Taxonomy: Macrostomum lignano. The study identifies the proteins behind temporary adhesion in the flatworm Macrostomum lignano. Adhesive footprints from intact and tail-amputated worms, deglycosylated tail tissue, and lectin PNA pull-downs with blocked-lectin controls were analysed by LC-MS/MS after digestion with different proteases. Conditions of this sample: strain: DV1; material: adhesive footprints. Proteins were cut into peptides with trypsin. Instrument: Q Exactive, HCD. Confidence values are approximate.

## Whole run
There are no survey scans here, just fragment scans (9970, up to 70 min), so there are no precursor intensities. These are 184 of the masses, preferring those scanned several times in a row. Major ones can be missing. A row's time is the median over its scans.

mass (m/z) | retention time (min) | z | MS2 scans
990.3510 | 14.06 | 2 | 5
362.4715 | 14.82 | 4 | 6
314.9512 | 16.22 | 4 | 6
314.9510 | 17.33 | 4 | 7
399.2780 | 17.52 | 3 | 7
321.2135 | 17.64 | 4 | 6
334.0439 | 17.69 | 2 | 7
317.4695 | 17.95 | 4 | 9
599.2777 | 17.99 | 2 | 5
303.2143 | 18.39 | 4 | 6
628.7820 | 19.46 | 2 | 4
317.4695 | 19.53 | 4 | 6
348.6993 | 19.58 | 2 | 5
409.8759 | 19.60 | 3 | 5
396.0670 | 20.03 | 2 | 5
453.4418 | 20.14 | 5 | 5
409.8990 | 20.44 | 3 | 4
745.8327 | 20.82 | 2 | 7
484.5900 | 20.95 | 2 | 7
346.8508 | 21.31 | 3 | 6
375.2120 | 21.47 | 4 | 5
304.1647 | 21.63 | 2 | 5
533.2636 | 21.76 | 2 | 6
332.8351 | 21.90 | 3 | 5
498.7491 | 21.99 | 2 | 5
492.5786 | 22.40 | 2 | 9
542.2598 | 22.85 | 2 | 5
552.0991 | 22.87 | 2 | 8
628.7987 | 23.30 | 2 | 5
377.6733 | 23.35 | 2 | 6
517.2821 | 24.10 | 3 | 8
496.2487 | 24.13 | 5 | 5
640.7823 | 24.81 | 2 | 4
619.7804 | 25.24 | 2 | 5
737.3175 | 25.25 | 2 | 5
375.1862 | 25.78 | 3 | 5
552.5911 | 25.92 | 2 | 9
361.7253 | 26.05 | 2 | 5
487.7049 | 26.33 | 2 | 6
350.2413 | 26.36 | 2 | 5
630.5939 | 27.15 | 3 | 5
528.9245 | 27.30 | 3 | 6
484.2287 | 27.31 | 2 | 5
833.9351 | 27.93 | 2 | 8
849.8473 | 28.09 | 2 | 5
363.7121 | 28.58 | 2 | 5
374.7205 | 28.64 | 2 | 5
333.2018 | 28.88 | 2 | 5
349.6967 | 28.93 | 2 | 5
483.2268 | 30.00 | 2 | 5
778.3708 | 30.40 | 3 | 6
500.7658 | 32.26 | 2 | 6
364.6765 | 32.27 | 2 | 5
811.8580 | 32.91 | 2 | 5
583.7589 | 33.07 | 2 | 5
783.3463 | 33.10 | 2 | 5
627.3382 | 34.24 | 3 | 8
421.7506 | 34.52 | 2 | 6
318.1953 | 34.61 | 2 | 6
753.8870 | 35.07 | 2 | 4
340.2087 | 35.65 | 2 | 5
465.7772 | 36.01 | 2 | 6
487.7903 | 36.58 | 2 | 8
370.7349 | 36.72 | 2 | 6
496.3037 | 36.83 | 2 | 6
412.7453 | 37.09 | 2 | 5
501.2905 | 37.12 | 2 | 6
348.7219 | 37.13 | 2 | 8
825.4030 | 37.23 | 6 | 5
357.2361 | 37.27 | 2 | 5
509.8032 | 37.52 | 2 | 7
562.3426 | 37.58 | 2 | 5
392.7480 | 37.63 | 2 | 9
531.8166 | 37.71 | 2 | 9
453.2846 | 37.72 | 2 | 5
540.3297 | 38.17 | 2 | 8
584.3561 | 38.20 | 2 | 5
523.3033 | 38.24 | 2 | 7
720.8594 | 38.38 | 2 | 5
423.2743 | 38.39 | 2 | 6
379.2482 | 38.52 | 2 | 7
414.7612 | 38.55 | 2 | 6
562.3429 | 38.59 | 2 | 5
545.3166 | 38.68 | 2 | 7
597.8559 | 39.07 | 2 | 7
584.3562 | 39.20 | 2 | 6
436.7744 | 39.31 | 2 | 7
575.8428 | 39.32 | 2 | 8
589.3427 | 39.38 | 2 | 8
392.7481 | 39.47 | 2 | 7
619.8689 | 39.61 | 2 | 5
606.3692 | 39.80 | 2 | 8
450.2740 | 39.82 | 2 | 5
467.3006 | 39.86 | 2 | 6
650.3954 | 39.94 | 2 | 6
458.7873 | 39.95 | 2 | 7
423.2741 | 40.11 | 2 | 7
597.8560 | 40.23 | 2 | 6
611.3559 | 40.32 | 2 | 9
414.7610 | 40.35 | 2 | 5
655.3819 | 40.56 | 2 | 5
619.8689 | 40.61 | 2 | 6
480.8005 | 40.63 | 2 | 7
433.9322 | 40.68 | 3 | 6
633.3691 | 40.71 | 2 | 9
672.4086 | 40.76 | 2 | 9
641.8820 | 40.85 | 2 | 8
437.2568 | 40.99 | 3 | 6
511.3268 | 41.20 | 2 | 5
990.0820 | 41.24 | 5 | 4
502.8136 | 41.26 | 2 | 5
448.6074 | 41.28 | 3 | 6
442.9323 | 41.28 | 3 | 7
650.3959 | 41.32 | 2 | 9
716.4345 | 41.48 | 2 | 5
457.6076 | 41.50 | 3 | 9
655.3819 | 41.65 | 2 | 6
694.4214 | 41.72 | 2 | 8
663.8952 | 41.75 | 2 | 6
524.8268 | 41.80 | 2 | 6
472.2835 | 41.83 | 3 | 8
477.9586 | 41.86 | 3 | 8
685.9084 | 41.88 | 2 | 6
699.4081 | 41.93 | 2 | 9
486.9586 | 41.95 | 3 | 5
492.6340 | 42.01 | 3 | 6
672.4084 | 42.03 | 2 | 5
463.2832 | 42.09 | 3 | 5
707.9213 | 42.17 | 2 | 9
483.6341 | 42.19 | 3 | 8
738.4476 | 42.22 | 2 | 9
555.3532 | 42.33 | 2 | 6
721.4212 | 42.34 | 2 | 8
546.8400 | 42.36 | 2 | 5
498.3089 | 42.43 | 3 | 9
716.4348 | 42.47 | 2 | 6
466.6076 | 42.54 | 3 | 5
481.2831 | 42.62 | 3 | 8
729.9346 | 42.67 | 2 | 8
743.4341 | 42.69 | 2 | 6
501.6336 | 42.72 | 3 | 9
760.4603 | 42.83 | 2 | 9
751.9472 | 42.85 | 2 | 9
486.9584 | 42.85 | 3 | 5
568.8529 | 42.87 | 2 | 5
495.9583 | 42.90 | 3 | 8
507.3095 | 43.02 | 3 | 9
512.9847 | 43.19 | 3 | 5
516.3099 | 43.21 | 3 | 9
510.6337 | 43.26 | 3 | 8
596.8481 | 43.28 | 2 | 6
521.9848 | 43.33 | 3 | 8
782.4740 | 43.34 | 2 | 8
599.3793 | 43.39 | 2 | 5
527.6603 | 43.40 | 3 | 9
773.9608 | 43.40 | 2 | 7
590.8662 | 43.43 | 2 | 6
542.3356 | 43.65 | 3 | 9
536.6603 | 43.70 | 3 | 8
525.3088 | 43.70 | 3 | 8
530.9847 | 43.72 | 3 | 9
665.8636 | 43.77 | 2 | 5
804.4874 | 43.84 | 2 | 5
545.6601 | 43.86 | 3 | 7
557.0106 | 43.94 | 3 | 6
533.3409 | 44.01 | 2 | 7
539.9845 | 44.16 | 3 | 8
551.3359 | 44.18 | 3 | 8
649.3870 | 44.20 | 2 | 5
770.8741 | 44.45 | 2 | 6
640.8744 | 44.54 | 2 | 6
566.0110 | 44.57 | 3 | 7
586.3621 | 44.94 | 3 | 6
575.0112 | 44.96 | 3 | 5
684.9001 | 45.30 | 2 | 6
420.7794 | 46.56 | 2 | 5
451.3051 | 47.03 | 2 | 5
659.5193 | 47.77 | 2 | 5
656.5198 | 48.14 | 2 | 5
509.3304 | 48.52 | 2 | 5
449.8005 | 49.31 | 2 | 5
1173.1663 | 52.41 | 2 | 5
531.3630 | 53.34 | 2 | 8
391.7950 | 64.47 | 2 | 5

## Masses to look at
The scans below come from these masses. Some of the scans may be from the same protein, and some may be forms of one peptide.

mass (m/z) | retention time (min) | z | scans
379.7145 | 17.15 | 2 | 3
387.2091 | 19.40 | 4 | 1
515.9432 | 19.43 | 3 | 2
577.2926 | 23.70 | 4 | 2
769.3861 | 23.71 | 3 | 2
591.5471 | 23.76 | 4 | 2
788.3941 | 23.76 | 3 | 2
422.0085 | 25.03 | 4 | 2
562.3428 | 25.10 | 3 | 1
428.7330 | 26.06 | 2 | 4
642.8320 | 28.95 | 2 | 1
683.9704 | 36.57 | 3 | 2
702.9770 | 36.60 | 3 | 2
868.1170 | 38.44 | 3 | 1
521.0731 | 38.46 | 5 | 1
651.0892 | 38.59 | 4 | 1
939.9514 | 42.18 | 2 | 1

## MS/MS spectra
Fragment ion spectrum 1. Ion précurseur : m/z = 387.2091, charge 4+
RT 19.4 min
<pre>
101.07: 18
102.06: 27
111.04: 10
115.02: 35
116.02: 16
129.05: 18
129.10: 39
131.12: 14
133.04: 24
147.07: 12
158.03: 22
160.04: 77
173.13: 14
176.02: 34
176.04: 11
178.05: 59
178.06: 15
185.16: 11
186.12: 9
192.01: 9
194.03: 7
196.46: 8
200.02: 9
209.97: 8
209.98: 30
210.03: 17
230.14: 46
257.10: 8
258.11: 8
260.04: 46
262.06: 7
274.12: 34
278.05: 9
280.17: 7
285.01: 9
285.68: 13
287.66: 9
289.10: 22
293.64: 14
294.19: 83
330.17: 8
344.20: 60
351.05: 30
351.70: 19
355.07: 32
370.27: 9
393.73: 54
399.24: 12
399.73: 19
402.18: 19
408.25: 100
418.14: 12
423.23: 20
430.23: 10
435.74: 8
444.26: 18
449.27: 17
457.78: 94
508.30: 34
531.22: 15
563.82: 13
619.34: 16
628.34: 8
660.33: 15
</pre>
Putative peptide: IC[+57.0215]QETVIDRRQK
Certainty: 99%
From: VWFA domain-containing protein (A0A1I8G8D6)
Peak annotations:
m/z 294.19: y4(2+)
m/z 196.46: y4(3+)
m/z 351.70: y5(2+) +D
m/z 408.25: y6(2+) +I
m/z 457.78: y7(2+) +V
m/z 508.30: y8(2+) +T
m/z 274.12: b2 +IC[+57.0215]
m/z 402.18: b3 +Q
m/z 531.22: b4 +E
m/z 129.10: y1-H2O
m/z 285.68: y4-NH3(2+)
m/z 399.24: y6-H2O(2+)
m/z 399.73: y6-NH3(2+)
m/z 449.27: y7-NH3(2+)
m/z 563.82: y9-H2O(2+)
m/z 628.34: y10-NH3(2+)
m/z 330.17: internal-ETV
m/z 418.14: internal-C[+57.0215]QE
m/z 101.07: imm. Q
m/z 102.06: imm. E
m/z 133.04: imm. C(cam)

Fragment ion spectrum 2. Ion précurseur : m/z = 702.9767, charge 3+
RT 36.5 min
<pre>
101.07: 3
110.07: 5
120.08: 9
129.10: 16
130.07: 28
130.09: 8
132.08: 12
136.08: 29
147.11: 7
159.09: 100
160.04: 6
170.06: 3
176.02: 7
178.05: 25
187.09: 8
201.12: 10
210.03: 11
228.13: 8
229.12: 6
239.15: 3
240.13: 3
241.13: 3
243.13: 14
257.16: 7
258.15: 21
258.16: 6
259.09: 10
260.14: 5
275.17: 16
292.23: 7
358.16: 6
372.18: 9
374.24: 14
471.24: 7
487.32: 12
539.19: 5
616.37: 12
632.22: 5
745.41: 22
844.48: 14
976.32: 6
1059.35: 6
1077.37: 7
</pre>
Putative peptide: GGYC[+57.0215]H[+57.0215]NDDTWVEEIVQK
Certainty: 40%
Close rivals: [+57.0215]-GGYC[+57.0215]HNDDTWVEEIVQK (confidence 25%)
From: VWFA domain-containing protein (A0A1I8G8D6), if the peptide is right
Peak annotations under the best match:
m/z 147.11: y1 +K
m/z 275.17: y2 +Q
m/z 374.24: y3 +V
m/z 487.32: y4 +I
m/z 616.37: y5 +E
m/z 745.41: y6 +E
m/z 844.48: y7 +V
m/z 632.22: b5
m/z 976.32: b8 +NDD
m/z 1077.37: b9 +T
m/z 539.19: b9(2+)
m/z 129.10: y1-H2O
m/z 130.09: y1-NH3
m/z 257.16: y2-H2O
m/z 258.15: y2-NH3
m/z 1059.35: b9-H2O
m/z 201.12: internal-VE-CO
m/z 228.13: internal-VQ
m/z 229.12: internal-VE
m/z 243.13: internal-EI
m/z 259.09: internal-EE
m/z 358.16: internal-VEE
m/z 372.18: internal-EEI
m/z 471.24: internal-VEEI
m/z 101.07: imm. Q
m/z 110.07: imm. H
m/z 136.08: imm. Y
m/z 159.09: imm. W

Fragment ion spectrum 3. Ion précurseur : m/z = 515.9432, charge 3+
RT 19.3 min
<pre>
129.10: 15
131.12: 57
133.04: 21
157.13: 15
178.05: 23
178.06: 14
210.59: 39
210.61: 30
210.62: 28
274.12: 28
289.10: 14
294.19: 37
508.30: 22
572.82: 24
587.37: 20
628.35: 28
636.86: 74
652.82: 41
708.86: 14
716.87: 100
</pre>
The same neutral mass as scan 1, in a different charge state and at about the same time. The peaks in common include scan 1's b2, y4(2+) and y8(2+).
Putative peptide: IC[+57.0215]QETVIDRRQK
Certainty: 90%
From: VWFA domain-containing protein (A0A1I8G8D6)
Peak annotations:
m/z 587.37: y4
m/z 294.19: y4(2+)
m/z 508.30: y8(2+)
m/z 636.86: y10(2+) +QE
m/z 716.87: y11(2+) +C[+57.0215]
m/z 274.12: b2 +IC[+57.0215]
m/z 129.10: y1-H2O
m/z 628.35: y10-NH3(2+)
m/z 289.10: internal-C[+57.0215]Q
m/z 133.04: imm. C(cam)

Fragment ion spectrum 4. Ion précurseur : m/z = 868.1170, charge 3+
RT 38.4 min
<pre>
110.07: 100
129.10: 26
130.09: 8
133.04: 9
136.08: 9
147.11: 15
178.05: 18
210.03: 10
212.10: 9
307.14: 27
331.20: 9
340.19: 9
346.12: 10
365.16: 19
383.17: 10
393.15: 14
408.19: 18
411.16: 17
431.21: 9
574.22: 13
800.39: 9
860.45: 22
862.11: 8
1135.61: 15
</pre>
Putative peptide: ESGHYVTVIETHIFKPELLTC[+57.0215]K isolated at M+1
Certainty: 90%
From: VWFA domain-containing protein (A0A1I8G8D6)
Peak annotations:
m/z 147.11: y1 +K
m/z 307.14: y2 +C[+57.0215]
m/z 408.19: y3 +T
m/z 860.45: y7
m/z 1135.61: y9 +FK
m/z 411.16: b4
m/z 574.22: b5 +Y
m/z 129.10: y1-H2O
m/z 130.09: y1-NH3
m/z 393.15: b4-H2O
m/z 383.17: a4
m/z 862.11: parent-NH3(3+)
m/z 340.19: internal-PEL
m/z 110.07: imm. H
m/z 133.04: imm. C(cam)
m/z 136.08: imm. Y

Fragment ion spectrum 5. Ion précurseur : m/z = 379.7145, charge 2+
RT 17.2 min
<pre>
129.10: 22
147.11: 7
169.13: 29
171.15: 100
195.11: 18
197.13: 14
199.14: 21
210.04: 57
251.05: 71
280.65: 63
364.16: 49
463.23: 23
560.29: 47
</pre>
Putative peptide: VVPVGC[+57.0215]K
Certainty: 85%
From: a variant or close relative of VWFA domain-containing protein (A0A1I8G8D6)
Peak annotations:
m/z 147.11: y1 +K
m/z 364.16: y3 +GC[+57.0215]
m/z 463.23: y4 +V
m/z 560.29: y5 +P
m/z 280.65: y5(2+)
m/z 199.14: b2 +VV
m/z 129.10: y1-H2O
m/z 171.15: a2
m/z 169.13: internal-VP-CO
m/z 197.13: internal-VP

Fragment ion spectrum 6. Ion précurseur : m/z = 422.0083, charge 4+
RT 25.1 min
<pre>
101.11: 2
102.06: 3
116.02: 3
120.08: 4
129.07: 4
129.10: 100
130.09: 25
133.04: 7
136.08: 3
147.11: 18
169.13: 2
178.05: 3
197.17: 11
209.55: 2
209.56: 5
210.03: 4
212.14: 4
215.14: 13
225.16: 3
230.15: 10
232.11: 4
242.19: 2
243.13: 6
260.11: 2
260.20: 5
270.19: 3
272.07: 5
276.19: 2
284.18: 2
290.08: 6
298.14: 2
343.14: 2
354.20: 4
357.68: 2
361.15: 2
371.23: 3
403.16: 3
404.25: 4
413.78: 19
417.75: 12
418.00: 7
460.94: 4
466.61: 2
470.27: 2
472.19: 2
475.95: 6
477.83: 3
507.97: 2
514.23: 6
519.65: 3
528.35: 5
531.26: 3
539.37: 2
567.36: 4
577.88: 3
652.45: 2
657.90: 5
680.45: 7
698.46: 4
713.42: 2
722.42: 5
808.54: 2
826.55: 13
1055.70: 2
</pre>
Putative peptide: KIEC[+57.0215]VTKPVRTILK
Certainty: 99%
From: VWFA domain-containing protein (A0A1I8G8D6)
Peak annotations:
m/z 147.11: y1 +K
m/z 260.20: y2 +L
m/z 826.55: y7
m/z 413.78: y7(2+)
m/z 276.19: y7(3+)
m/z 477.83: y8(2+) +K
m/z 1055.70: y9 +T
m/z 528.35: y9(2+)
m/z 577.88: y10(2+) +V
m/z 657.90: y11(2+) +C[+57.0215]
m/z 722.42: y12(2+) +E
m/z 519.65: y13(3+) +I
m/z 242.19: b2 +KI
m/z 371.23: b3 +E
m/z 531.26: b4 +C[+57.0215]
m/z 713.42: b12(2+)
m/z 475.95: b12(3+)
m/z 129.10: y1-H2O
m/z 130.09: y1-NH3
m/z 808.54: y7-H2O
m/z 225.16: b2-NH3
m/z 354.20: b3-NH3
m/z 514.23: b4-NH3
m/z 357.68: b6-NH3(2+)
m/z 101.11: a1
m/z 417.75: parent-NH3(4+)
m/z 343.14: internal-C[+57.0215]VT-H2O
m/z 361.15: internal-C[+57.0215]VT
m/z 403.16: internal-IEC[+57.0215]
m/z 567.36: internal-PVRTI
m/z 680.45: internal-PVRTIL
m/z 102.06: imm. E
m/z 133.04: imm. C(cam)
m/z 418.00: parent-NH3(4+)+i

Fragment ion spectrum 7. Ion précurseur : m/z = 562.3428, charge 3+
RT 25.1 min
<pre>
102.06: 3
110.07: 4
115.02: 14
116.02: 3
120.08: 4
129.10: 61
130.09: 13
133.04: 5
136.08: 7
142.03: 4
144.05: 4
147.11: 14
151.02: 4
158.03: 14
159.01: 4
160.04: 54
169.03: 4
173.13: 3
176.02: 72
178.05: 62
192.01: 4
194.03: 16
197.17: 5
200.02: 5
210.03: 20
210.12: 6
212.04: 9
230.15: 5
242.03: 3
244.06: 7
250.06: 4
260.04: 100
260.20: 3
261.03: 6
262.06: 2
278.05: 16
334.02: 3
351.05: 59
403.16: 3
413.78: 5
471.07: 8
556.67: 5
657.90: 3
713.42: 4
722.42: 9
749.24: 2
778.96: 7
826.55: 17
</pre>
The same neutral mass as scan 6, in a different charge state and at about the same time. Shared peaks include that scan's b12(2+), y1, y2, y7, y7(2+), y11(2+) and y12(2+).
Putative peptide: KIEC[+57.0215]VTKPVRTILK
Certainty: 90%
From: VWFA domain-containing protein (A0A1I8G8D6)
Peak annotations:
m/z 147.11: y1 +K
m/z 260.20: y2 +L
m/z 826.55: y7
m/z 413.78: y7(2+)
m/z 657.90: y11(2+)
m/z 722.42: y12(2+) +E
m/z 778.96: y13(2+) +I
m/z 713.42: b12(2+)
m/z 129.10: y1-H2O
m/z 130.09: y1-NH3
m/z 556.67: parent-NH3(3+)
m/z 102.06: imm. E
m/z 133.04: imm. C(cam)

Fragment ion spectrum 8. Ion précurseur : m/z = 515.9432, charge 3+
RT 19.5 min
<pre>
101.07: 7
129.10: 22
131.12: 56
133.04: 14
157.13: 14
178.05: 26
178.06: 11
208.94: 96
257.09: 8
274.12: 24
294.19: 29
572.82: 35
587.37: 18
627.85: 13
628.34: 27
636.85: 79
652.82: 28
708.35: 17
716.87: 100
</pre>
Same precursor as scan 3 and at about the same time. Shared peaks include scan 3's b2, y4, y4(2+), y10(2+) and y11(2+).
Putative peptide: IC[+57.0215]QETVIDRRQK
Certainty: 90%
From: VWFA domain-containing protein (A0A1I8G8D6)
Peak annotations:
m/z 587.37: y4
m/z 294.19: y4(2+)
m/z 572.82: y9(2+)
m/z 636.85: y10(2+) +Q
m/z 716.87: y11(2+) +C[+57.0215]
m/z 274.12: b2 +IC[+57.0215]
m/z 129.10: y1-H2O
m/z 627.85: y10-H2O(2+)
m/z 628.34: y10-NH3(2+)
m/z 708.35: y11-NH3(2+)
m/z 101.07: imm. Q
m/z 133.04: imm. C(cam)

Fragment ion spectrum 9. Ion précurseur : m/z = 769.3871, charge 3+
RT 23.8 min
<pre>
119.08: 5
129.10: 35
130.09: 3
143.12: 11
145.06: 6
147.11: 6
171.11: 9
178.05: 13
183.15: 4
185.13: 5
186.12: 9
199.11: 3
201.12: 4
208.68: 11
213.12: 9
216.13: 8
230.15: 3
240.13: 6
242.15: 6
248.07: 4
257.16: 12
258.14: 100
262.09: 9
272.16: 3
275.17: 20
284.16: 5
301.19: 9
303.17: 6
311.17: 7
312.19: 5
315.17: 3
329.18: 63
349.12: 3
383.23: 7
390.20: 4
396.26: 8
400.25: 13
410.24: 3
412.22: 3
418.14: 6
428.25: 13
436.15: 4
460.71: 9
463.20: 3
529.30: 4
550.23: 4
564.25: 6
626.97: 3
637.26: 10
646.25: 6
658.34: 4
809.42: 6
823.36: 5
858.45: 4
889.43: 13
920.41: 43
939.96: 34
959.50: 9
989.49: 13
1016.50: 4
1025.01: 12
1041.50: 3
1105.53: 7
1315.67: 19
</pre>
Putative peptide: SGLAVTC[+57.0215]SSKPIGKPSVSC[+57.0215]DQK
Certainty: 99%
From: VWFA domain-containing protein (A0A1I8G8D6)
Peak annotations:
m/z 147.11: y1 +K
m/z 275.17: y2 +Q
m/z 390.20: y3 +D
m/z 550.23: y4 +C[+57.0215]
m/z 637.26: y5 +S
m/z 823.36: y7 +SV
m/z 920.41: y8 +P
m/z 460.71: y8(2+)
m/z 1105.53: y10 +GK
m/z 1315.67: y12 +PI
m/z 658.34: y12(2+)
m/z 809.42: y15(2+) +SSK
m/z 889.43: y16(2+) +C[+57.0215]
m/z 939.96: y17(2+) +T
m/z 989.49: y18(2+) +V
m/z 1025.01: y19(2+) +A
m/z 145.06: b2 +SG
m/z 258.14: b3 +L
m/z 329.18: b4 +A
m/z 428.25: b5 +V
m/z 529.30: b6 +T
m/z 1016.50: b20(2+)
m/z 129.10: y1-H2O
m/z 130.09: y1-NH3
m/z 257.16: y2-H2O
m/z 240.13: b3-H2O
m/z 311.17: b4-H2O
m/z 410.24: b5-H2O
m/z 230.15: a3
m/z 301.19: a4
m/z 400.25: a5
m/z 143.12: internal-GL-CO
m/z 171.11: internal-GL
m/z 185.13: internal-LA
m/z 186.12: internal-GK
m/z 201.12: internal-VT
m/z 216.13: internal-SK
m/z 242.15: internal-GLA
m/z 248.07: internal-C[+57.0215]S
m/z 262.09: internal-TC[+57.0215]
m/z 272.16: internal-AVT
m/z 284.16: internal-PSV
m/z 303.17: internal-SSK
m/z 349.12: internal-TC[+57.0215]S
m/z 396.26: internal-KPIG
m/z 436.15: internal-TC[+57.0215]SS
m/z 463.20: internal-C[+57.0215]SSK
m/z 646.25: internal-PSVSC[+57.0215]D

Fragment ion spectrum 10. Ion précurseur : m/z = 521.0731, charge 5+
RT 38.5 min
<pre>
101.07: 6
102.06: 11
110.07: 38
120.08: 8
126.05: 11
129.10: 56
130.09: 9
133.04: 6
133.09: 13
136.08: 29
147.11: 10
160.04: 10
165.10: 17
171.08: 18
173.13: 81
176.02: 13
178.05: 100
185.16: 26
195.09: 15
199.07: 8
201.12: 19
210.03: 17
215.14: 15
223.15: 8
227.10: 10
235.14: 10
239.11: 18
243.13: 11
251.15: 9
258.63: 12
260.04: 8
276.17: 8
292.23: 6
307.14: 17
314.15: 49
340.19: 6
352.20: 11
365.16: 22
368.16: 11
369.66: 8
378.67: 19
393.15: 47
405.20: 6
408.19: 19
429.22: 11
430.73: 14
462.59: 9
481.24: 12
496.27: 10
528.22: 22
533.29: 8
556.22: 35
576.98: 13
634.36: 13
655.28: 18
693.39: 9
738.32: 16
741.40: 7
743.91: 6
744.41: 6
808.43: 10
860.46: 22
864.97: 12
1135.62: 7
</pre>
Putative peptide: ESGHYVTVIETHIFKPELLTC[+57.0215]K
Certainty: 90%
From: VWFA domain-containing protein (A0A1I8G8D6)
Peak annotations:
m/z 147.11: y1 +K
m/z 307.14: y2 +C[+57.0215]
m/z 408.19: y3 +T
m/z 634.36: y5 +LL
m/z 860.46: y7 +PE
m/z 430.73: y7(2+)
m/z 1135.62: y9 +FK
m/z 693.39: y11(2+) +HI
m/z 462.59: y11(3+)
m/z 743.91: y12(2+) +T
m/z 496.27: y12(3+)
m/z 808.43: y13(2+) +E
m/z 864.97: y14(2+) +I
m/z 576.98: y14(3+)
m/z 129.10: y1-H2O
m/z 130.09: y1-NH3
m/z 199.07: b2-H2O
m/z 393.15: b4-H2O
m/z 556.22: b5-H2O
m/z 655.28: b6-H2O
m/z 378.67: b7-H2O(2+)
m/z 102.06: a1
m/z 340.19: internal-PEL
m/z 352.20: internal-THI
m/z 368.16: internal-ETH
m/z 481.24: internal-IETH
m/z 110.07: imm. H
m/z 120.08: imm. F
m/z 133.04: imm. C(cam)
m/z 136.08: imm. Y
m/z 744.41: y12(2+)+i

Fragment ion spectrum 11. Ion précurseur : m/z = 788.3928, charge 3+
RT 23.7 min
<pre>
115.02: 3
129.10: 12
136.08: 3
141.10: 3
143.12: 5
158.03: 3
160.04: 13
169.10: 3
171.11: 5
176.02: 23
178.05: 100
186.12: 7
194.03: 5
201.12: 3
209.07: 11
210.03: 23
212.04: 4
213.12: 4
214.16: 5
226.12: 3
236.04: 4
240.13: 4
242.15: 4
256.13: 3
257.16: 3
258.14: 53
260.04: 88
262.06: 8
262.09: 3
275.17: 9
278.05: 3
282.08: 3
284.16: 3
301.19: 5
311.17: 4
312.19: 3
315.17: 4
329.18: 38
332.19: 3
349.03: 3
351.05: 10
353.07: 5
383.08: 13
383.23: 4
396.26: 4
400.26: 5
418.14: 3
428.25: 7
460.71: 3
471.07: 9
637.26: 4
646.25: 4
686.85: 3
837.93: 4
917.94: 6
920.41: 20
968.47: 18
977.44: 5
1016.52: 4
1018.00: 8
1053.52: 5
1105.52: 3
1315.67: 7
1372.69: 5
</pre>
Putative peptide: SGLAVTC[+57.0215]SSKPIGK[+57.0215]PSVSC[+57.0215]DQK
Certainty: 25%
From: VWFA domain-containing protein (A0A1I8G8D6), if the peptide is right
Peak annotations:
m/z 275.17: y2 +QK
m/z 637.26: y5 +SC[+57.0215]D
m/z 920.41: y8 +PSV
m/z 460.71: y8(2+)
m/z 1105.52: y9 +K[+57.0215]
m/z 1372.69: y12 +PIG
m/z 686.85: y12(2+)
m/z 837.93: y15(2+) +SSK
m/z 917.94: y16(2+) +C[+57.0215]
m/z 968.47: y17(2+) +T
m/z 1018.00: y18(2+) +V
m/z 1053.52: y19(2+) +A
m/z 258.14: b3 +SGL
m/z 329.18: b4 +A
m/z 428.25: b5 +V
m/z 129.10: y1-H2O
m/z 257.16: y2-H2O
m/z 240.13: b3-H2O
m/z 311.17: b4-H2O
m/z 301.19: a4
m/z 400.26: a5
m/z 242.15: internal-GLA
m/z 284.16: internal-PSV
m/z 396.26: internal-KPIG
m/z 646.25: internal-PSVSC[+57.0215]D

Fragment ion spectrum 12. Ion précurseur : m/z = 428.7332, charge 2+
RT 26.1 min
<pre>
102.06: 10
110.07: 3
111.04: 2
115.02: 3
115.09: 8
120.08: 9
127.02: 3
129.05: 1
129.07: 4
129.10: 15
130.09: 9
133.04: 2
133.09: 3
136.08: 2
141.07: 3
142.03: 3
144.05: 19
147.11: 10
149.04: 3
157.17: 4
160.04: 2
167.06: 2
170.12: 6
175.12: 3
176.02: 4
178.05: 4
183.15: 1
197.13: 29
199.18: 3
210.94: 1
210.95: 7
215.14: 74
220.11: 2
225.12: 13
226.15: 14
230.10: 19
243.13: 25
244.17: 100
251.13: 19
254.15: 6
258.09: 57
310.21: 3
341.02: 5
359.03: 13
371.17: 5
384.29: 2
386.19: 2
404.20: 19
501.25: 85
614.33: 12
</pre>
Putative peptide: ELIPC[+57.0215]PK
Certainty: 90%
From: a variant or close relative of VWFA domain-containing protein (A0A1I8G8D6)
Peak annotations:
m/z 147.11: y1 +K
m/z 244.17: y2 +P
m/z 404.20: y3 +C[+57.0215]
m/z 501.25: y4 +P
m/z 251.13: y4(2+)
m/z 614.33: y5 +I
m/z 243.13: b2 +EL
m/z 129.10: y1-H2O
m/z 130.09: y1-NH3
m/z 226.15: y2-H2O
m/z 386.19: y3-H2O
m/z 225.12: b2-H2O
m/z 102.06: a1
m/z 215.14: a2
m/z 230.10: internal-PC[+57.0215]-CO
m/z 258.09: internal-PC[+57.0215]
m/z 371.17: internal-IPC[+57.0215]
m/z 133.04: imm. C(cam)

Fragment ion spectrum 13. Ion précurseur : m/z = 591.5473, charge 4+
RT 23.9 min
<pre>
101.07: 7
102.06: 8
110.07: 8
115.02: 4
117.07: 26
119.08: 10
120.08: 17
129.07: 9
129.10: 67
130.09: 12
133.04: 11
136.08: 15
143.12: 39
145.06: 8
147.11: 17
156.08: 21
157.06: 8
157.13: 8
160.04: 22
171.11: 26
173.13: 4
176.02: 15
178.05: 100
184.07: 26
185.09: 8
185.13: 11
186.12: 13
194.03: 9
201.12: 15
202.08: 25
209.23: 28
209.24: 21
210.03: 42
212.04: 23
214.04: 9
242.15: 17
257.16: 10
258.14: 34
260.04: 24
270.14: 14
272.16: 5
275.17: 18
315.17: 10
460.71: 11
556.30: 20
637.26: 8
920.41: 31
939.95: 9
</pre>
Putative peptide: [+57.0215]-SGLAVTC[+57.0215]SSKPIGKPSVSC[+57.0215]DQK
Certainty: 40%
From: VWFA domain-containing protein (A0A1I8G8D6), if the peptide is right
Peak annotations:
m/z 147.11: y1 +K
m/z 275.17: y2 +Q
m/z 637.26: y5 +SC[+57.0215]D
m/z 460.71: y8(2+) +PSV
m/z 939.95: y17(2+)
m/z 145.06: b1 +[+57.0215]-S
m/z 202.08: b2 +G
m/z 315.17: b3 +L
m/z 920.41: b9
m/z 129.10: y1-H2O
m/z 130.09: y1-NH3
m/z 257.16: y2-H2O
m/z 258.14: y2-NH3
m/z 184.07: b2-H2O
m/z 117.07: a1
m/z 242.15: internal-GLA
m/z 272.16: internal-AVT
m/z 101.07: imm. Q
m/z 133.04: imm. C(cam)

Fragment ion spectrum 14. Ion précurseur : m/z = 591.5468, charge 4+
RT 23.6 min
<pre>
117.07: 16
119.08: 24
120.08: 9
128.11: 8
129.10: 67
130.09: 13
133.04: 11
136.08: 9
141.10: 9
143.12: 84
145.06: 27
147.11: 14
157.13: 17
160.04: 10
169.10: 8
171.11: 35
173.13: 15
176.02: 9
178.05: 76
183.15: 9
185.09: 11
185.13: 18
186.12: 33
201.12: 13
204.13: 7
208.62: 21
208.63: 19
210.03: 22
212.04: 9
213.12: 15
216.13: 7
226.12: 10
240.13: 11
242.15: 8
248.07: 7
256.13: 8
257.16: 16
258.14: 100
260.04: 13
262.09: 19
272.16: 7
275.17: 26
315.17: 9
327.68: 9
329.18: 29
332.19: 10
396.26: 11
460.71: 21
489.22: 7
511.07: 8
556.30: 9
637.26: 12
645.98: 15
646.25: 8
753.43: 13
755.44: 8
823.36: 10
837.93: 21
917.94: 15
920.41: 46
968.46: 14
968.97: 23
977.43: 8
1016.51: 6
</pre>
Putative peptide: SGLAVTC[+57.0215]SSKPIGK[+57.0215]PSVSC[+57.0215]DQK
Certainty: 40%
Close rivals: SGLAVTC[+57.0215]SSK[+57.0215]PIGKPSVSC[+57.0215]DQK (confidence 30%)
From: VWFA domain-containing protein (A0A1I8G8D6), if the peptide is right
Peak annotations under the best match:
m/z 147.11: y1 +K
m/z 275.17: y2 +Q
m/z 637.26: y5 +SC[+57.0215]D
m/z 823.36: y7 +SV
m/z 920.41: y8 +P
m/z 460.71: y8(2+)
m/z 837.93: y15(2+)
m/z 917.94: y16(2+) +C[+57.0215]
m/z 968.46: y17(2+) +T
m/z 645.98: y17(3+)
m/z 145.06: b2 +SG
m/z 258.14: b3 +L
m/z 329.18: b4 +A
m/z 129.10: y1-H2O
m/z 130.09: y1-NH3
m/z 257.16: y2-H2O
m/z 240.13: b3-H2O
m/z 117.07: a2
m/z 242.15: internal-GLA
m/z 272.16: internal-AVT
m/z 396.26: internal-KPIG
m/z 646.25: internal-PSVSC[+57.0215]D
m/z 133.04: imm. C(cam)
m/z 968.97: y17(2+)+i

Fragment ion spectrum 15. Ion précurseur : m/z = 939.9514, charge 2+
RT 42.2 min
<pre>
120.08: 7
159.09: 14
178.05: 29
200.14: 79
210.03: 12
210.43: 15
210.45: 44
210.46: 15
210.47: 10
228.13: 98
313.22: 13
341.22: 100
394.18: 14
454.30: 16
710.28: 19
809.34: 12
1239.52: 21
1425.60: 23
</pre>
Putative peptide: NILIWSVDEVSNN[+0.9840]C[+57.0215]SK
Certainty: 75%
Close rivals: NILIWSVDEVSN[+0.9840]NC[+57.0215]SK (confidence 15%)
From: VWFA domain-containing protein (A0A1I8G8D6)
Peak annotations under the best match:
m/z 394.18: y3 +C[+57.0215]SK
m/z 710.28: y6 +SNN[+0.9840]
m/z 809.34: y7 +V
m/z 1239.52: y11
m/z 1425.60: y12 +W
m/z 228.13: b2 +NI
m/z 341.22: b3 +L
m/z 454.30: b4 +I
m/z 200.14: a2
m/z 313.22: a3
m/z 159.09: imm. W

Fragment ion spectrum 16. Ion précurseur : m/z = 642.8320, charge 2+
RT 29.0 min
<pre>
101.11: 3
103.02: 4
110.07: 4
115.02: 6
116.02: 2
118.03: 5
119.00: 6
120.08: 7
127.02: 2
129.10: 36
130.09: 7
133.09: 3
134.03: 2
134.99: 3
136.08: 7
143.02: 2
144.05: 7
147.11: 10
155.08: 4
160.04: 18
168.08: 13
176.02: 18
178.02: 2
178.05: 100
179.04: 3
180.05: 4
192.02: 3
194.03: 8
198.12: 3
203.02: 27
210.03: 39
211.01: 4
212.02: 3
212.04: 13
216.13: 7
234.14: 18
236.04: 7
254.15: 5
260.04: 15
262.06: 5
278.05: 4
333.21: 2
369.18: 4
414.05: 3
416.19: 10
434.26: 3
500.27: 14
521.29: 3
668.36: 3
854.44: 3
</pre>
Putative peptide: KSNTWFSTVSK
Certainty: 90%
From: VWFA domain-containing protein (A0A1I8G8D6)
Peak annotations:
m/z 147.11: y1 +K
m/z 234.14: y2 +S
m/z 333.21: y3 +V
m/z 434.26: y4 +T
m/z 521.29: y5 +S
m/z 668.36: y6 +F
m/z 854.44: y7 +W
m/z 216.13: b2 +KS
m/z 129.10: y1-H2O
m/z 130.09: y1-NH3
m/z 198.12: b2-H2O
m/z 101.11: a1
m/z 120.08: imm. F

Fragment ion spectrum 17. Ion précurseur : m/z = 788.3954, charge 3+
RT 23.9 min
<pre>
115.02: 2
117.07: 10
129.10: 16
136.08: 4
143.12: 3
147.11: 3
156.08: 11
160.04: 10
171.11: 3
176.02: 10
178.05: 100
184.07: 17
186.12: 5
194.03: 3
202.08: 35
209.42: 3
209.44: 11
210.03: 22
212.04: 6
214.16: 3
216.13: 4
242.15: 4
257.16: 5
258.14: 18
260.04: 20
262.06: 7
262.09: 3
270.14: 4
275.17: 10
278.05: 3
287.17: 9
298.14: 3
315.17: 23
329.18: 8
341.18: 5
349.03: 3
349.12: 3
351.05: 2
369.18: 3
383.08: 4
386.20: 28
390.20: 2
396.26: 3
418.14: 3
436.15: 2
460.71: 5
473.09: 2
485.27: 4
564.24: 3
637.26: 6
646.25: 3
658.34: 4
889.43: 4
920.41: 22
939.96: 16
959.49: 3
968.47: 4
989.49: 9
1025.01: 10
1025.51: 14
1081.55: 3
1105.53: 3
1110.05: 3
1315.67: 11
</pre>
Compared with scan 9, the neutral mass is about 57.02 Da heavier. Shared peaks include scan 9's y3, y5, y8(2+), y10, y16(2+), y17(2+), y18(2+) and y19(2+). Moved by the same mass: scan 9's b2 to 202.08, b3 to 315.17, b4 to 386.20, b5 to 485.27.
Putative peptide: [+57.0215]-SGLAVTC[+57.0215]SSKPIGKPSVSC[+57.0215]DQK
Certainty: 85%
From: VWFA domain-containing protein (A0A1I8G8D6)
Peak annotations:
m/z 147.11: y1 +K
m/z 275.17: y2 +Q
m/z 390.20: y3 +D
m/z 637.26: y5 +SC[+57.0215]
m/z 460.71: y8(2+) +PSV
m/z 1105.53: y10 +GK
m/z 889.43: y16(2+)
m/z 939.96: y17(2+) +T
m/z 989.49: y18(2+) +V
m/z 1025.01: y19(2+) +A
m/z 1081.55: y20(2+) +L
m/z 1110.05: y21(2+) +G
m/z 202.08: b2 +[+57.0215]-SG
m/z 315.17: b3 +L
m/z 386.20: b4 +A
m/z 485.27: b5 +V
m/z 920.41: b9
m/z 1315.67: b13
m/z 658.34: b13(2+)
m/z 129.10: y1-H2O
m/z 257.16: y2-H2O
m/z 258.14: y2-NH3
m/z 184.07: b2-H2O
m/z 117.07: a1
m/z 287.17: a3
m/z 143.12: internal-GL-CO
m/z 171.11: internal-GL
m/z 186.12: internal-GK
m/z 216.13: internal-SK
m/z 242.15: internal-GLA
m/z 262.09: internal-TC[+57.0215]
m/z 349.12: internal-TC[+57.0215]S
m/z 396.26: internal-KPIG
m/z 436.15: internal-TC[+57.0215]SS
m/z 646.25: internal-PSVSC[+57.0215]D
m/z 1025.51: y19(2+)+i

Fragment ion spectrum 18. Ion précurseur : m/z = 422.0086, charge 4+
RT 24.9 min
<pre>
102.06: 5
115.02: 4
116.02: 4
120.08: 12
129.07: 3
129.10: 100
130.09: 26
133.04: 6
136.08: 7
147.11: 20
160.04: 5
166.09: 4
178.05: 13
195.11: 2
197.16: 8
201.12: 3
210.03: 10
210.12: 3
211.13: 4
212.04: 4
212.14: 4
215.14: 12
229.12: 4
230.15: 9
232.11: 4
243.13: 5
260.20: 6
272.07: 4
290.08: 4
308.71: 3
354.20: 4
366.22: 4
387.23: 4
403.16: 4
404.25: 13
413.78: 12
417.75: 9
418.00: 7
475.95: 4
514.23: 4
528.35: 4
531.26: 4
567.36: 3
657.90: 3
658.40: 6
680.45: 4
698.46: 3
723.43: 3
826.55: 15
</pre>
The same precursor as scan 6 and at about the same time. The peaks in common include that scan's b4, b12(3+), y1, y2, y7, y7(2+), y9(2+) and y11(2+).
Putative peptide: KIEC[+57.0215]VTKPVRTILK
Certainty: 90%
From: VWFA domain-containing protein (A0A1I8G8D6)
Peak annotations:
m/z 147.11: y1 +K
m/z 260.20: y2 +L
m/z 826.55: y7
m/z 413.78: y7(2+)
m/z 528.35: y9(2+) +TK
m/z 657.90: y11(2+) +C[+57.0215]V
m/z 531.26: b4
m/z 475.95: b12(3+)
m/z 129.10: y1-H2O
m/z 130.09: y1-NH3
m/z 354.20: b3-NH3
m/z 514.23: b4-NH3
m/z 417.75: parent-NH3(4+)
m/z 403.16: internal-IEC[+57.0215]
m/z 567.36: internal-PVRTI
m/z 680.45: internal-PVRTIL
m/z 102.06: imm. E
m/z 133.04: imm. C(cam)
m/z 418.00: parent-NH3(4+)+i

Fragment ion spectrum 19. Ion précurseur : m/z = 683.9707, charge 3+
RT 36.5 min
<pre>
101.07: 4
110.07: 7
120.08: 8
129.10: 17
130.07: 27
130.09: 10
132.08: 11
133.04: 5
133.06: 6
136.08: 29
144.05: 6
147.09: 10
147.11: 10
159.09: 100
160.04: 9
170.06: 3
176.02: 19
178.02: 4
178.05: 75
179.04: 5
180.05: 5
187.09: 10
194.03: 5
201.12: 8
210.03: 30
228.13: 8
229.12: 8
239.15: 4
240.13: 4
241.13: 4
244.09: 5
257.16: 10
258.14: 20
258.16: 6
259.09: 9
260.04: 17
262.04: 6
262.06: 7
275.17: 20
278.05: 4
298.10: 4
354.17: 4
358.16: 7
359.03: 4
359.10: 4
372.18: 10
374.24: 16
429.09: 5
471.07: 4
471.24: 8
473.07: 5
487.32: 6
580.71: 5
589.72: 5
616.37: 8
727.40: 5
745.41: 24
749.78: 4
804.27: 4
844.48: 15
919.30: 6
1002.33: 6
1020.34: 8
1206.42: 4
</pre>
Putative peptide: GGYC[+57.0215]HNDDTWVEEIVQK
Certainty: 99%
From: VWFA domain-containing protein (A0A1I8G8D6)
Peak annotations:
m/z 147.11: y1 +K
m/z 275.17: y2 +Q
m/z 374.24: y3 +V
m/z 487.32: y4 +I
m/z 616.37: y5 +E
m/z 745.41: y6 +E
m/z 844.48: y7 +V
m/z 804.27: b7
m/z 919.30: b8 +D
m/z 1020.34: b9 +T
m/z 1206.42: b10 +W
m/z 129.10: y1-H2O
m/z 130.09: y1-NH3
m/z 257.16: y2-H2O
m/z 258.14: y2-NH3
m/z 727.40: y6-H2O
m/z 1002.33: b9-H2O
m/z 201.12: internal-VE-CO
m/z 228.13: internal-VQ
m/z 229.12: internal-VE
m/z 259.09: internal-EE
m/z 298.10: internal-C[+57.0215]H
m/z 354.17: internal-EEI-H2O
m/z 358.16: internal-VEE
m/z 372.18: internal-EEI
m/z 471.24: internal-VEEI
m/z 101.07: imm. Q
m/z 110.07: imm. H
m/z 133.04: imm. C(cam)
m/z 136.08: imm. Y
m/z 159.09: imm. W

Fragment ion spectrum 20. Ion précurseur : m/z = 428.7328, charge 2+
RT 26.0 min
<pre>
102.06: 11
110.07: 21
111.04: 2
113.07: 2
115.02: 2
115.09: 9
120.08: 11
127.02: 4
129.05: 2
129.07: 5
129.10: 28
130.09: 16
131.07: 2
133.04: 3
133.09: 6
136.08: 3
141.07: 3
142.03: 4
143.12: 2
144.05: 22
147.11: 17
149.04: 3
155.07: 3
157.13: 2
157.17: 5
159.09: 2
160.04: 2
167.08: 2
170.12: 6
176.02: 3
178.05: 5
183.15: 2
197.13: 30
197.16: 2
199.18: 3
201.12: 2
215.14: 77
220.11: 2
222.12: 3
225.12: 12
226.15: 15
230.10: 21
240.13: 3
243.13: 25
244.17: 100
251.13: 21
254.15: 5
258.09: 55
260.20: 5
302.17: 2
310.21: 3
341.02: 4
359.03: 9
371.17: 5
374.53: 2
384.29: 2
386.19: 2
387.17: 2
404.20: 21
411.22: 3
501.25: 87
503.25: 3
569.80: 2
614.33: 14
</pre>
Same precursor as scan 12 and at about the same time. Shared peaks include that scan's b2, y1, y2, y3, y4, y4(2+) and y5.
Putative peptide: ELIPC[+57.0215]PK
Certainty: 90%
From: a variant or close relative of VWFA domain-containing protein (A0A1I8G8D6)
Peak annotations:
m/z 147.11: y1 +K
m/z 244.17: y2 +P
m/z 404.20: y3 +C[+57.0215]
m/z 501.25: y4 +P
m/z 251.13: y4(2+)
m/z 614.33: y5 +I
m/z 243.13: b2 +EL
m/z 129.10: y1-H2O
m/z 130.09: y1-NH3
m/z 226.15: y2-H2O
m/z 386.19: y3-H2O
m/z 387.17: y3-NH3
m/z 225.12: b2-H2O
m/z 102.06: a1
m/z 215.14: a2
m/z 230.10: internal-PC[+57.0215]-CO
m/z 258.09: internal-PC[+57.0215]
m/z 371.17: internal-IPC[+57.0215]
m/z 133.04: imm. C(cam)

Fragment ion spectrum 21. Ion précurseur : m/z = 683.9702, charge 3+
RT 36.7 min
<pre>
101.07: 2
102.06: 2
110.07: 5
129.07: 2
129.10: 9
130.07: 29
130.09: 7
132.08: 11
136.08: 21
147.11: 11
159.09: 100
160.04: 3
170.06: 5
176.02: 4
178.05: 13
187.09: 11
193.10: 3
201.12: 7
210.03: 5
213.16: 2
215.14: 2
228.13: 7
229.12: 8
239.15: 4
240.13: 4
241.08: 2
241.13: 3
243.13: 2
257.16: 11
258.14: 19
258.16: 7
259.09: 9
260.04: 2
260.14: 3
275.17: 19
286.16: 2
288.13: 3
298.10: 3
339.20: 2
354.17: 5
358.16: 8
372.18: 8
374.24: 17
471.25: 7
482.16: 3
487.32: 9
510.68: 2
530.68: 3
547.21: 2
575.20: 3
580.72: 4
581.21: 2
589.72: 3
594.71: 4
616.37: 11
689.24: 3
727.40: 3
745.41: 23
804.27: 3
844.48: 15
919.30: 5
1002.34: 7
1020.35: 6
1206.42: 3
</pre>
Same precursor as scan 19 and at about the same time. The peaks in common include that scan's b10, y1, y2, y3, y4, y5, y6 and y7.
Putative peptide: GGYC[+57.0215]HNDDTWVEEIVQK
Certainty: 99%
From: VWFA domain-containing protein (A0A1I8G8D6)
Peak annotations:
m/z 147.11: y1 +K
m/z 275.17: y2 +Q
m/z 374.24: y3 +V
m/z 487.32: y4 +I
m/z 616.37: y5 +E
m/z 745.41: y6 +E
m/z 844.48: y7 +V
m/z 575.20: b5
m/z 689.24: b6 +N
m/z 804.27: b7 +D
m/z 919.30: b8 +D
m/z 1020.35: b9 +T
m/z 510.68: b9(2+)
m/z 1206.42: b10 +W
m/z 129.10: y1-H2O
m/z 130.09: y1-NH3
m/z 257.16: y2-H2O
m/z 258.14: y2-NH3
m/z 727.40: y6-H2O
m/z 1002.34: b9-H2O
m/z 594.71: b10-H2O(2+)
m/z 547.21: a5
m/z 201.12: internal-VE-CO
m/z 213.16: internal-IV
m/z 215.14: internal-EI-CO
m/z 228.13: internal-VQ
m/z 229.12: internal-VE
m/z 241.08: internal-EE-H2O
m/z 243.13: internal-EI
m/z 258.16: internal-WV-CO
m/z 259.09: internal-EE
m/z 260.14: internal-TW-CO
m/z 286.16: internal-WV
m/z 288.13: internal-TW
m/z 298.10: internal-C[+57.0215]H
m/z 354.17: internal-EEI-H2O
m/z 358.16: internal-VEE
m/z 372.18: internal-EEI
m/z 471.25: internal-VEEI
m/z 482.16: internal-HNDD
m/z 101.07: imm. Q
m/z 102.06: imm. E
m/z 110.07: imm. H
m/z 136.08: imm. Y
m/z 159.09: imm. W

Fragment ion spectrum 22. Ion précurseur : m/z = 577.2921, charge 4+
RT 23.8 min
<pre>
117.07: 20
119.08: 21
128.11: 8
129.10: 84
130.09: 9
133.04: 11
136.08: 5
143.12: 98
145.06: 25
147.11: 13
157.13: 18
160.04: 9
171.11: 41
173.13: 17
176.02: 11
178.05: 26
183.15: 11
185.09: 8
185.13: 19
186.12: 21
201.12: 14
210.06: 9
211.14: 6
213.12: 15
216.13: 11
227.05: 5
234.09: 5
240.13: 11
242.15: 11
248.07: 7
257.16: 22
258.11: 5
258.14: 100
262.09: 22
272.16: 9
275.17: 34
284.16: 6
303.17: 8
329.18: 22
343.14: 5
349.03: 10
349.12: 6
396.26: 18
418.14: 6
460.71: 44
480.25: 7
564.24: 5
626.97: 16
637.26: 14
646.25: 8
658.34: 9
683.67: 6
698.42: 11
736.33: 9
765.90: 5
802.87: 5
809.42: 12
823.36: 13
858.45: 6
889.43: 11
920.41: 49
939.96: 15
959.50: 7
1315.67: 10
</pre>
Same neutral mass as scan 9, at another charge and at about the same time. The peaks in common include scan 9's y7, y8, y8(2+), y12, y12(2+), y15(2+), y16(2+) and y17(2+).
Putative peptide: SGLAVTC[+57.0215]SSKPIGKPSVSC[+57.0215]DQK
Certainty: 99%
From: VWFA domain-containing protein (A0A1I8G8D6)
Peak annotations:
m/z 147.11: y1 +K
m/z 275.17: y2 +Q
m/z 637.26: y5 +SC[+57.0215]D
m/z 736.33: y6 +V
m/z 823.36: y7 +S
m/z 920.41: y8 +P
m/z 460.71: y8(2+)
m/z 1315.67: y12
m/z 658.34: y12(2+)
m/z 765.90: y14(2+) +SK
m/z 809.42: y15(2+) +S
m/z 889.43: y16(2+) +C[+57.0215]
m/z 939.96: y17(2+) +T
m/z 626.97: y17(3+)
m/z 683.67: y19(3+) +AV
m/z 145.06: b2 +SG
m/z 258.14: b3 +L
m/z 329.18: b4 +A
m/z 129.10: y1-H2O
m/z 130.09: y1-NH3
m/z 257.16: y2-H2O
m/z 240.13: b3-H2O
m/z 117.07: a2
m/z 143.12: internal-GL-CO
m/z 157.13: internal-LA-CO
m/z 171.11: internal-GL
m/z 173.13: internal-VT-CO
m/z 183.15: internal-PI-CO
m/z 185.09: internal-PS
m/z 185.13: internal-LA
m/z 186.12: internal-GK
m/z 201.12: internal-VT
m/z 211.14: internal-PI
m/z 216.13: internal-SK
m/z 234.09: internal-TC[+57.0215]-CO
m/z 242.15: internal-GLA
m/z 248.07: internal-C[+57.0215]S
m/z 262.09: internal-TC[+57.0215]
m/z 272.16: internal-AVT
m/z 284.16: internal-PSV
m/z 303.17: internal-SSK
m/z 349.12: internal-TC[+57.0215]S
m/z 396.26: internal-KPIG
m/z 646.25: internal-PSVSC[+57.0215]D
m/z 133.04: imm. C(cam)

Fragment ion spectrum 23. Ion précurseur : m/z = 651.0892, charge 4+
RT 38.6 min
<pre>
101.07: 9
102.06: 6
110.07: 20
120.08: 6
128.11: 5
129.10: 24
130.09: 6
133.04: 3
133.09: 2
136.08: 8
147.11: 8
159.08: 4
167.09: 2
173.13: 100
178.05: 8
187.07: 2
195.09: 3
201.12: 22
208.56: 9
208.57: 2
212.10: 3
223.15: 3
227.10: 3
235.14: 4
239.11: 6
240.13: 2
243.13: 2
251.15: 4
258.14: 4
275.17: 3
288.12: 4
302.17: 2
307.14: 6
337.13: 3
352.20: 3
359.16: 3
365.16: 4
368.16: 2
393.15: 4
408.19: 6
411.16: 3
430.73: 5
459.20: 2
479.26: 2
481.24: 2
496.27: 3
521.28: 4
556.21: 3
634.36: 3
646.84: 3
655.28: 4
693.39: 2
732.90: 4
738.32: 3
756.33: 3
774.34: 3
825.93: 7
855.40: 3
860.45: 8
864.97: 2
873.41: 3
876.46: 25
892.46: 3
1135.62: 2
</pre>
The same neutral mass as scan 10, at another charge and at about the same time. Shared peaks include scan 10's y3, y5, y7, y7(2+), y9, y11(2+), y12(3+) and y14(2+).
Putative peptide: ESGHYVTVIETHIFKPELLTC[+57.0215]K
Certainty: 99%
From: VWFA domain-containing protein (A0A1I8G8D6)
Peak annotations:
m/z 147.11: y1 +K
m/z 307.14: y2 +C[+57.0215]
m/z 408.19: y3 +T
m/z 521.28: y4 +L
m/z 634.36: y5 +L
m/z 860.45: y7 +PE
m/z 430.73: y7(2+)
m/z 1135.62: y9 +FK
m/z 693.39: y11(2+) +HI
m/z 496.27: y12(3+) +T
m/z 864.97: y14(2+) +IE
m/z 411.16: b4
m/z 774.34: b7 +YVT
m/z 873.41: b8 +V
m/z 129.10: y1-H2O
m/z 130.09: y1-NH3
m/z 393.15: b4-H2O
m/z 556.21: b5-H2O
m/z 655.28: b6-H2O
m/z 756.33: b7-H2O
m/z 855.40: b8-H2O
m/z 102.06: a1
m/z 352.20: internal-THI
m/z 368.16: internal-ETH
m/z 481.24: internal-IETH
m/z 110.07: imm. H
m/z 120.08: imm. F
m/z 133.04: imm. C(cam)
m/z 136.08: imm. Y

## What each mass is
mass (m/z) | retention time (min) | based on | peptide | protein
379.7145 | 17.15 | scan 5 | VVPVGC[+57.0215]K | a variant or close relative of VWFA domain-containing protein (A0A1I8G8D6)
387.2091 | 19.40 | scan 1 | IC[+57.0215]QETVIDRRQK | VWFA domain-containing protein (A0A1I8G8D6)
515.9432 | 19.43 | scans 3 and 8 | IC[+57.0215]QETVIDRRQK | VWFA domain-containing protein (A0A1I8G8D6)
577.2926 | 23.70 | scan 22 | SGLAVTC[+57.0215]SSKPIGKPSVSC[+57.0215]DQK | VWFA domain-containing protein (A0A1I8G8D6)
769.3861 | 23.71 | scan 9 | SGLAVTC[+57.0215]SSKPIGKPSVSC[+57.0215]DQK | VWFA domain-containing protein (A0A1I8G8D6)
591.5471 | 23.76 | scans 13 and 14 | SGLAVTC[+57.0215]SSKPIGK[+57.0215]PSVSC[+57.0215]DQK (only a guess) | VWFA domain-containing protein (A0A1I8G8D6), if the peptide is right
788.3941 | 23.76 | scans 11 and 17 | [+57.0215]-SGLAVTC[+57.0215]SSKPIGKPSVSC[+57.0215]DQK | VWFA domain-containing protein (A0A1I8G8D6)
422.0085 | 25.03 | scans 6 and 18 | KIEC[+57.0215]VTKPVRTILK | VWFA domain-containing protein (A0A1I8G8D6)
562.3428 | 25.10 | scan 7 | KIEC[+57.0215]VTKPVRTILK | VWFA domain-containing protein (A0A1I8G8D6)
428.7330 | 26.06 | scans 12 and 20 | ELIPC[+57.0215]PK | a variant or close relative of VWFA domain-containing protein (A0A1I8G8D6)
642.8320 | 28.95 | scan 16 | KSNTWFSTVSK | VWFA domain-containing protein (A0A1I8G8D6)
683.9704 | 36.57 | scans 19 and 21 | GGYC[+57.0215]HNDDTWVEEIVQK | VWFA domain-containing protein (A0A1I8G8D6)
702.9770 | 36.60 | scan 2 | GGYC[+57.0215]H[+57.0215]NDDTWVEEIVQK (only a guess) | VWFA domain-containing protein (A0A1I8G8D6), if the peptide is right
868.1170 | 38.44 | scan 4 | ESGHYVTVIETHIFKPELLTC[+57.0215]K isolated at M+1 | VWFA domain-containing protein (A0A1I8G8D6)
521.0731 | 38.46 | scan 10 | ESGHYVTVIETHIFKPELLTC[+57.0215]K | VWFA domain-containing protein (A0A1I8G8D6)
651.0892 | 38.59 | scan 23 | ESGHYVTVIETHIFKPELLTC[+57.0215]K | VWFA domain-containing protein (A0A1I8G8D6)
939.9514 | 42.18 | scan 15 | NILIWSVDEVSNN[+0.9840]C[+57.0215]SK (site uncertain) | VWFA domain-containing protein (A0A1I8G8D6)

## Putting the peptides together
- Scans 1, 3, 4, 5, 6, 7, 8, 9, 10, 12, 15, 16, 17, 18, 19, 20, 21, 22 and 23: 9 peptides of VWFA domain-containing protein (A0A1I8G8D6) or of its close relatives. Scans 2, 11, 13 and 14 may belong here too.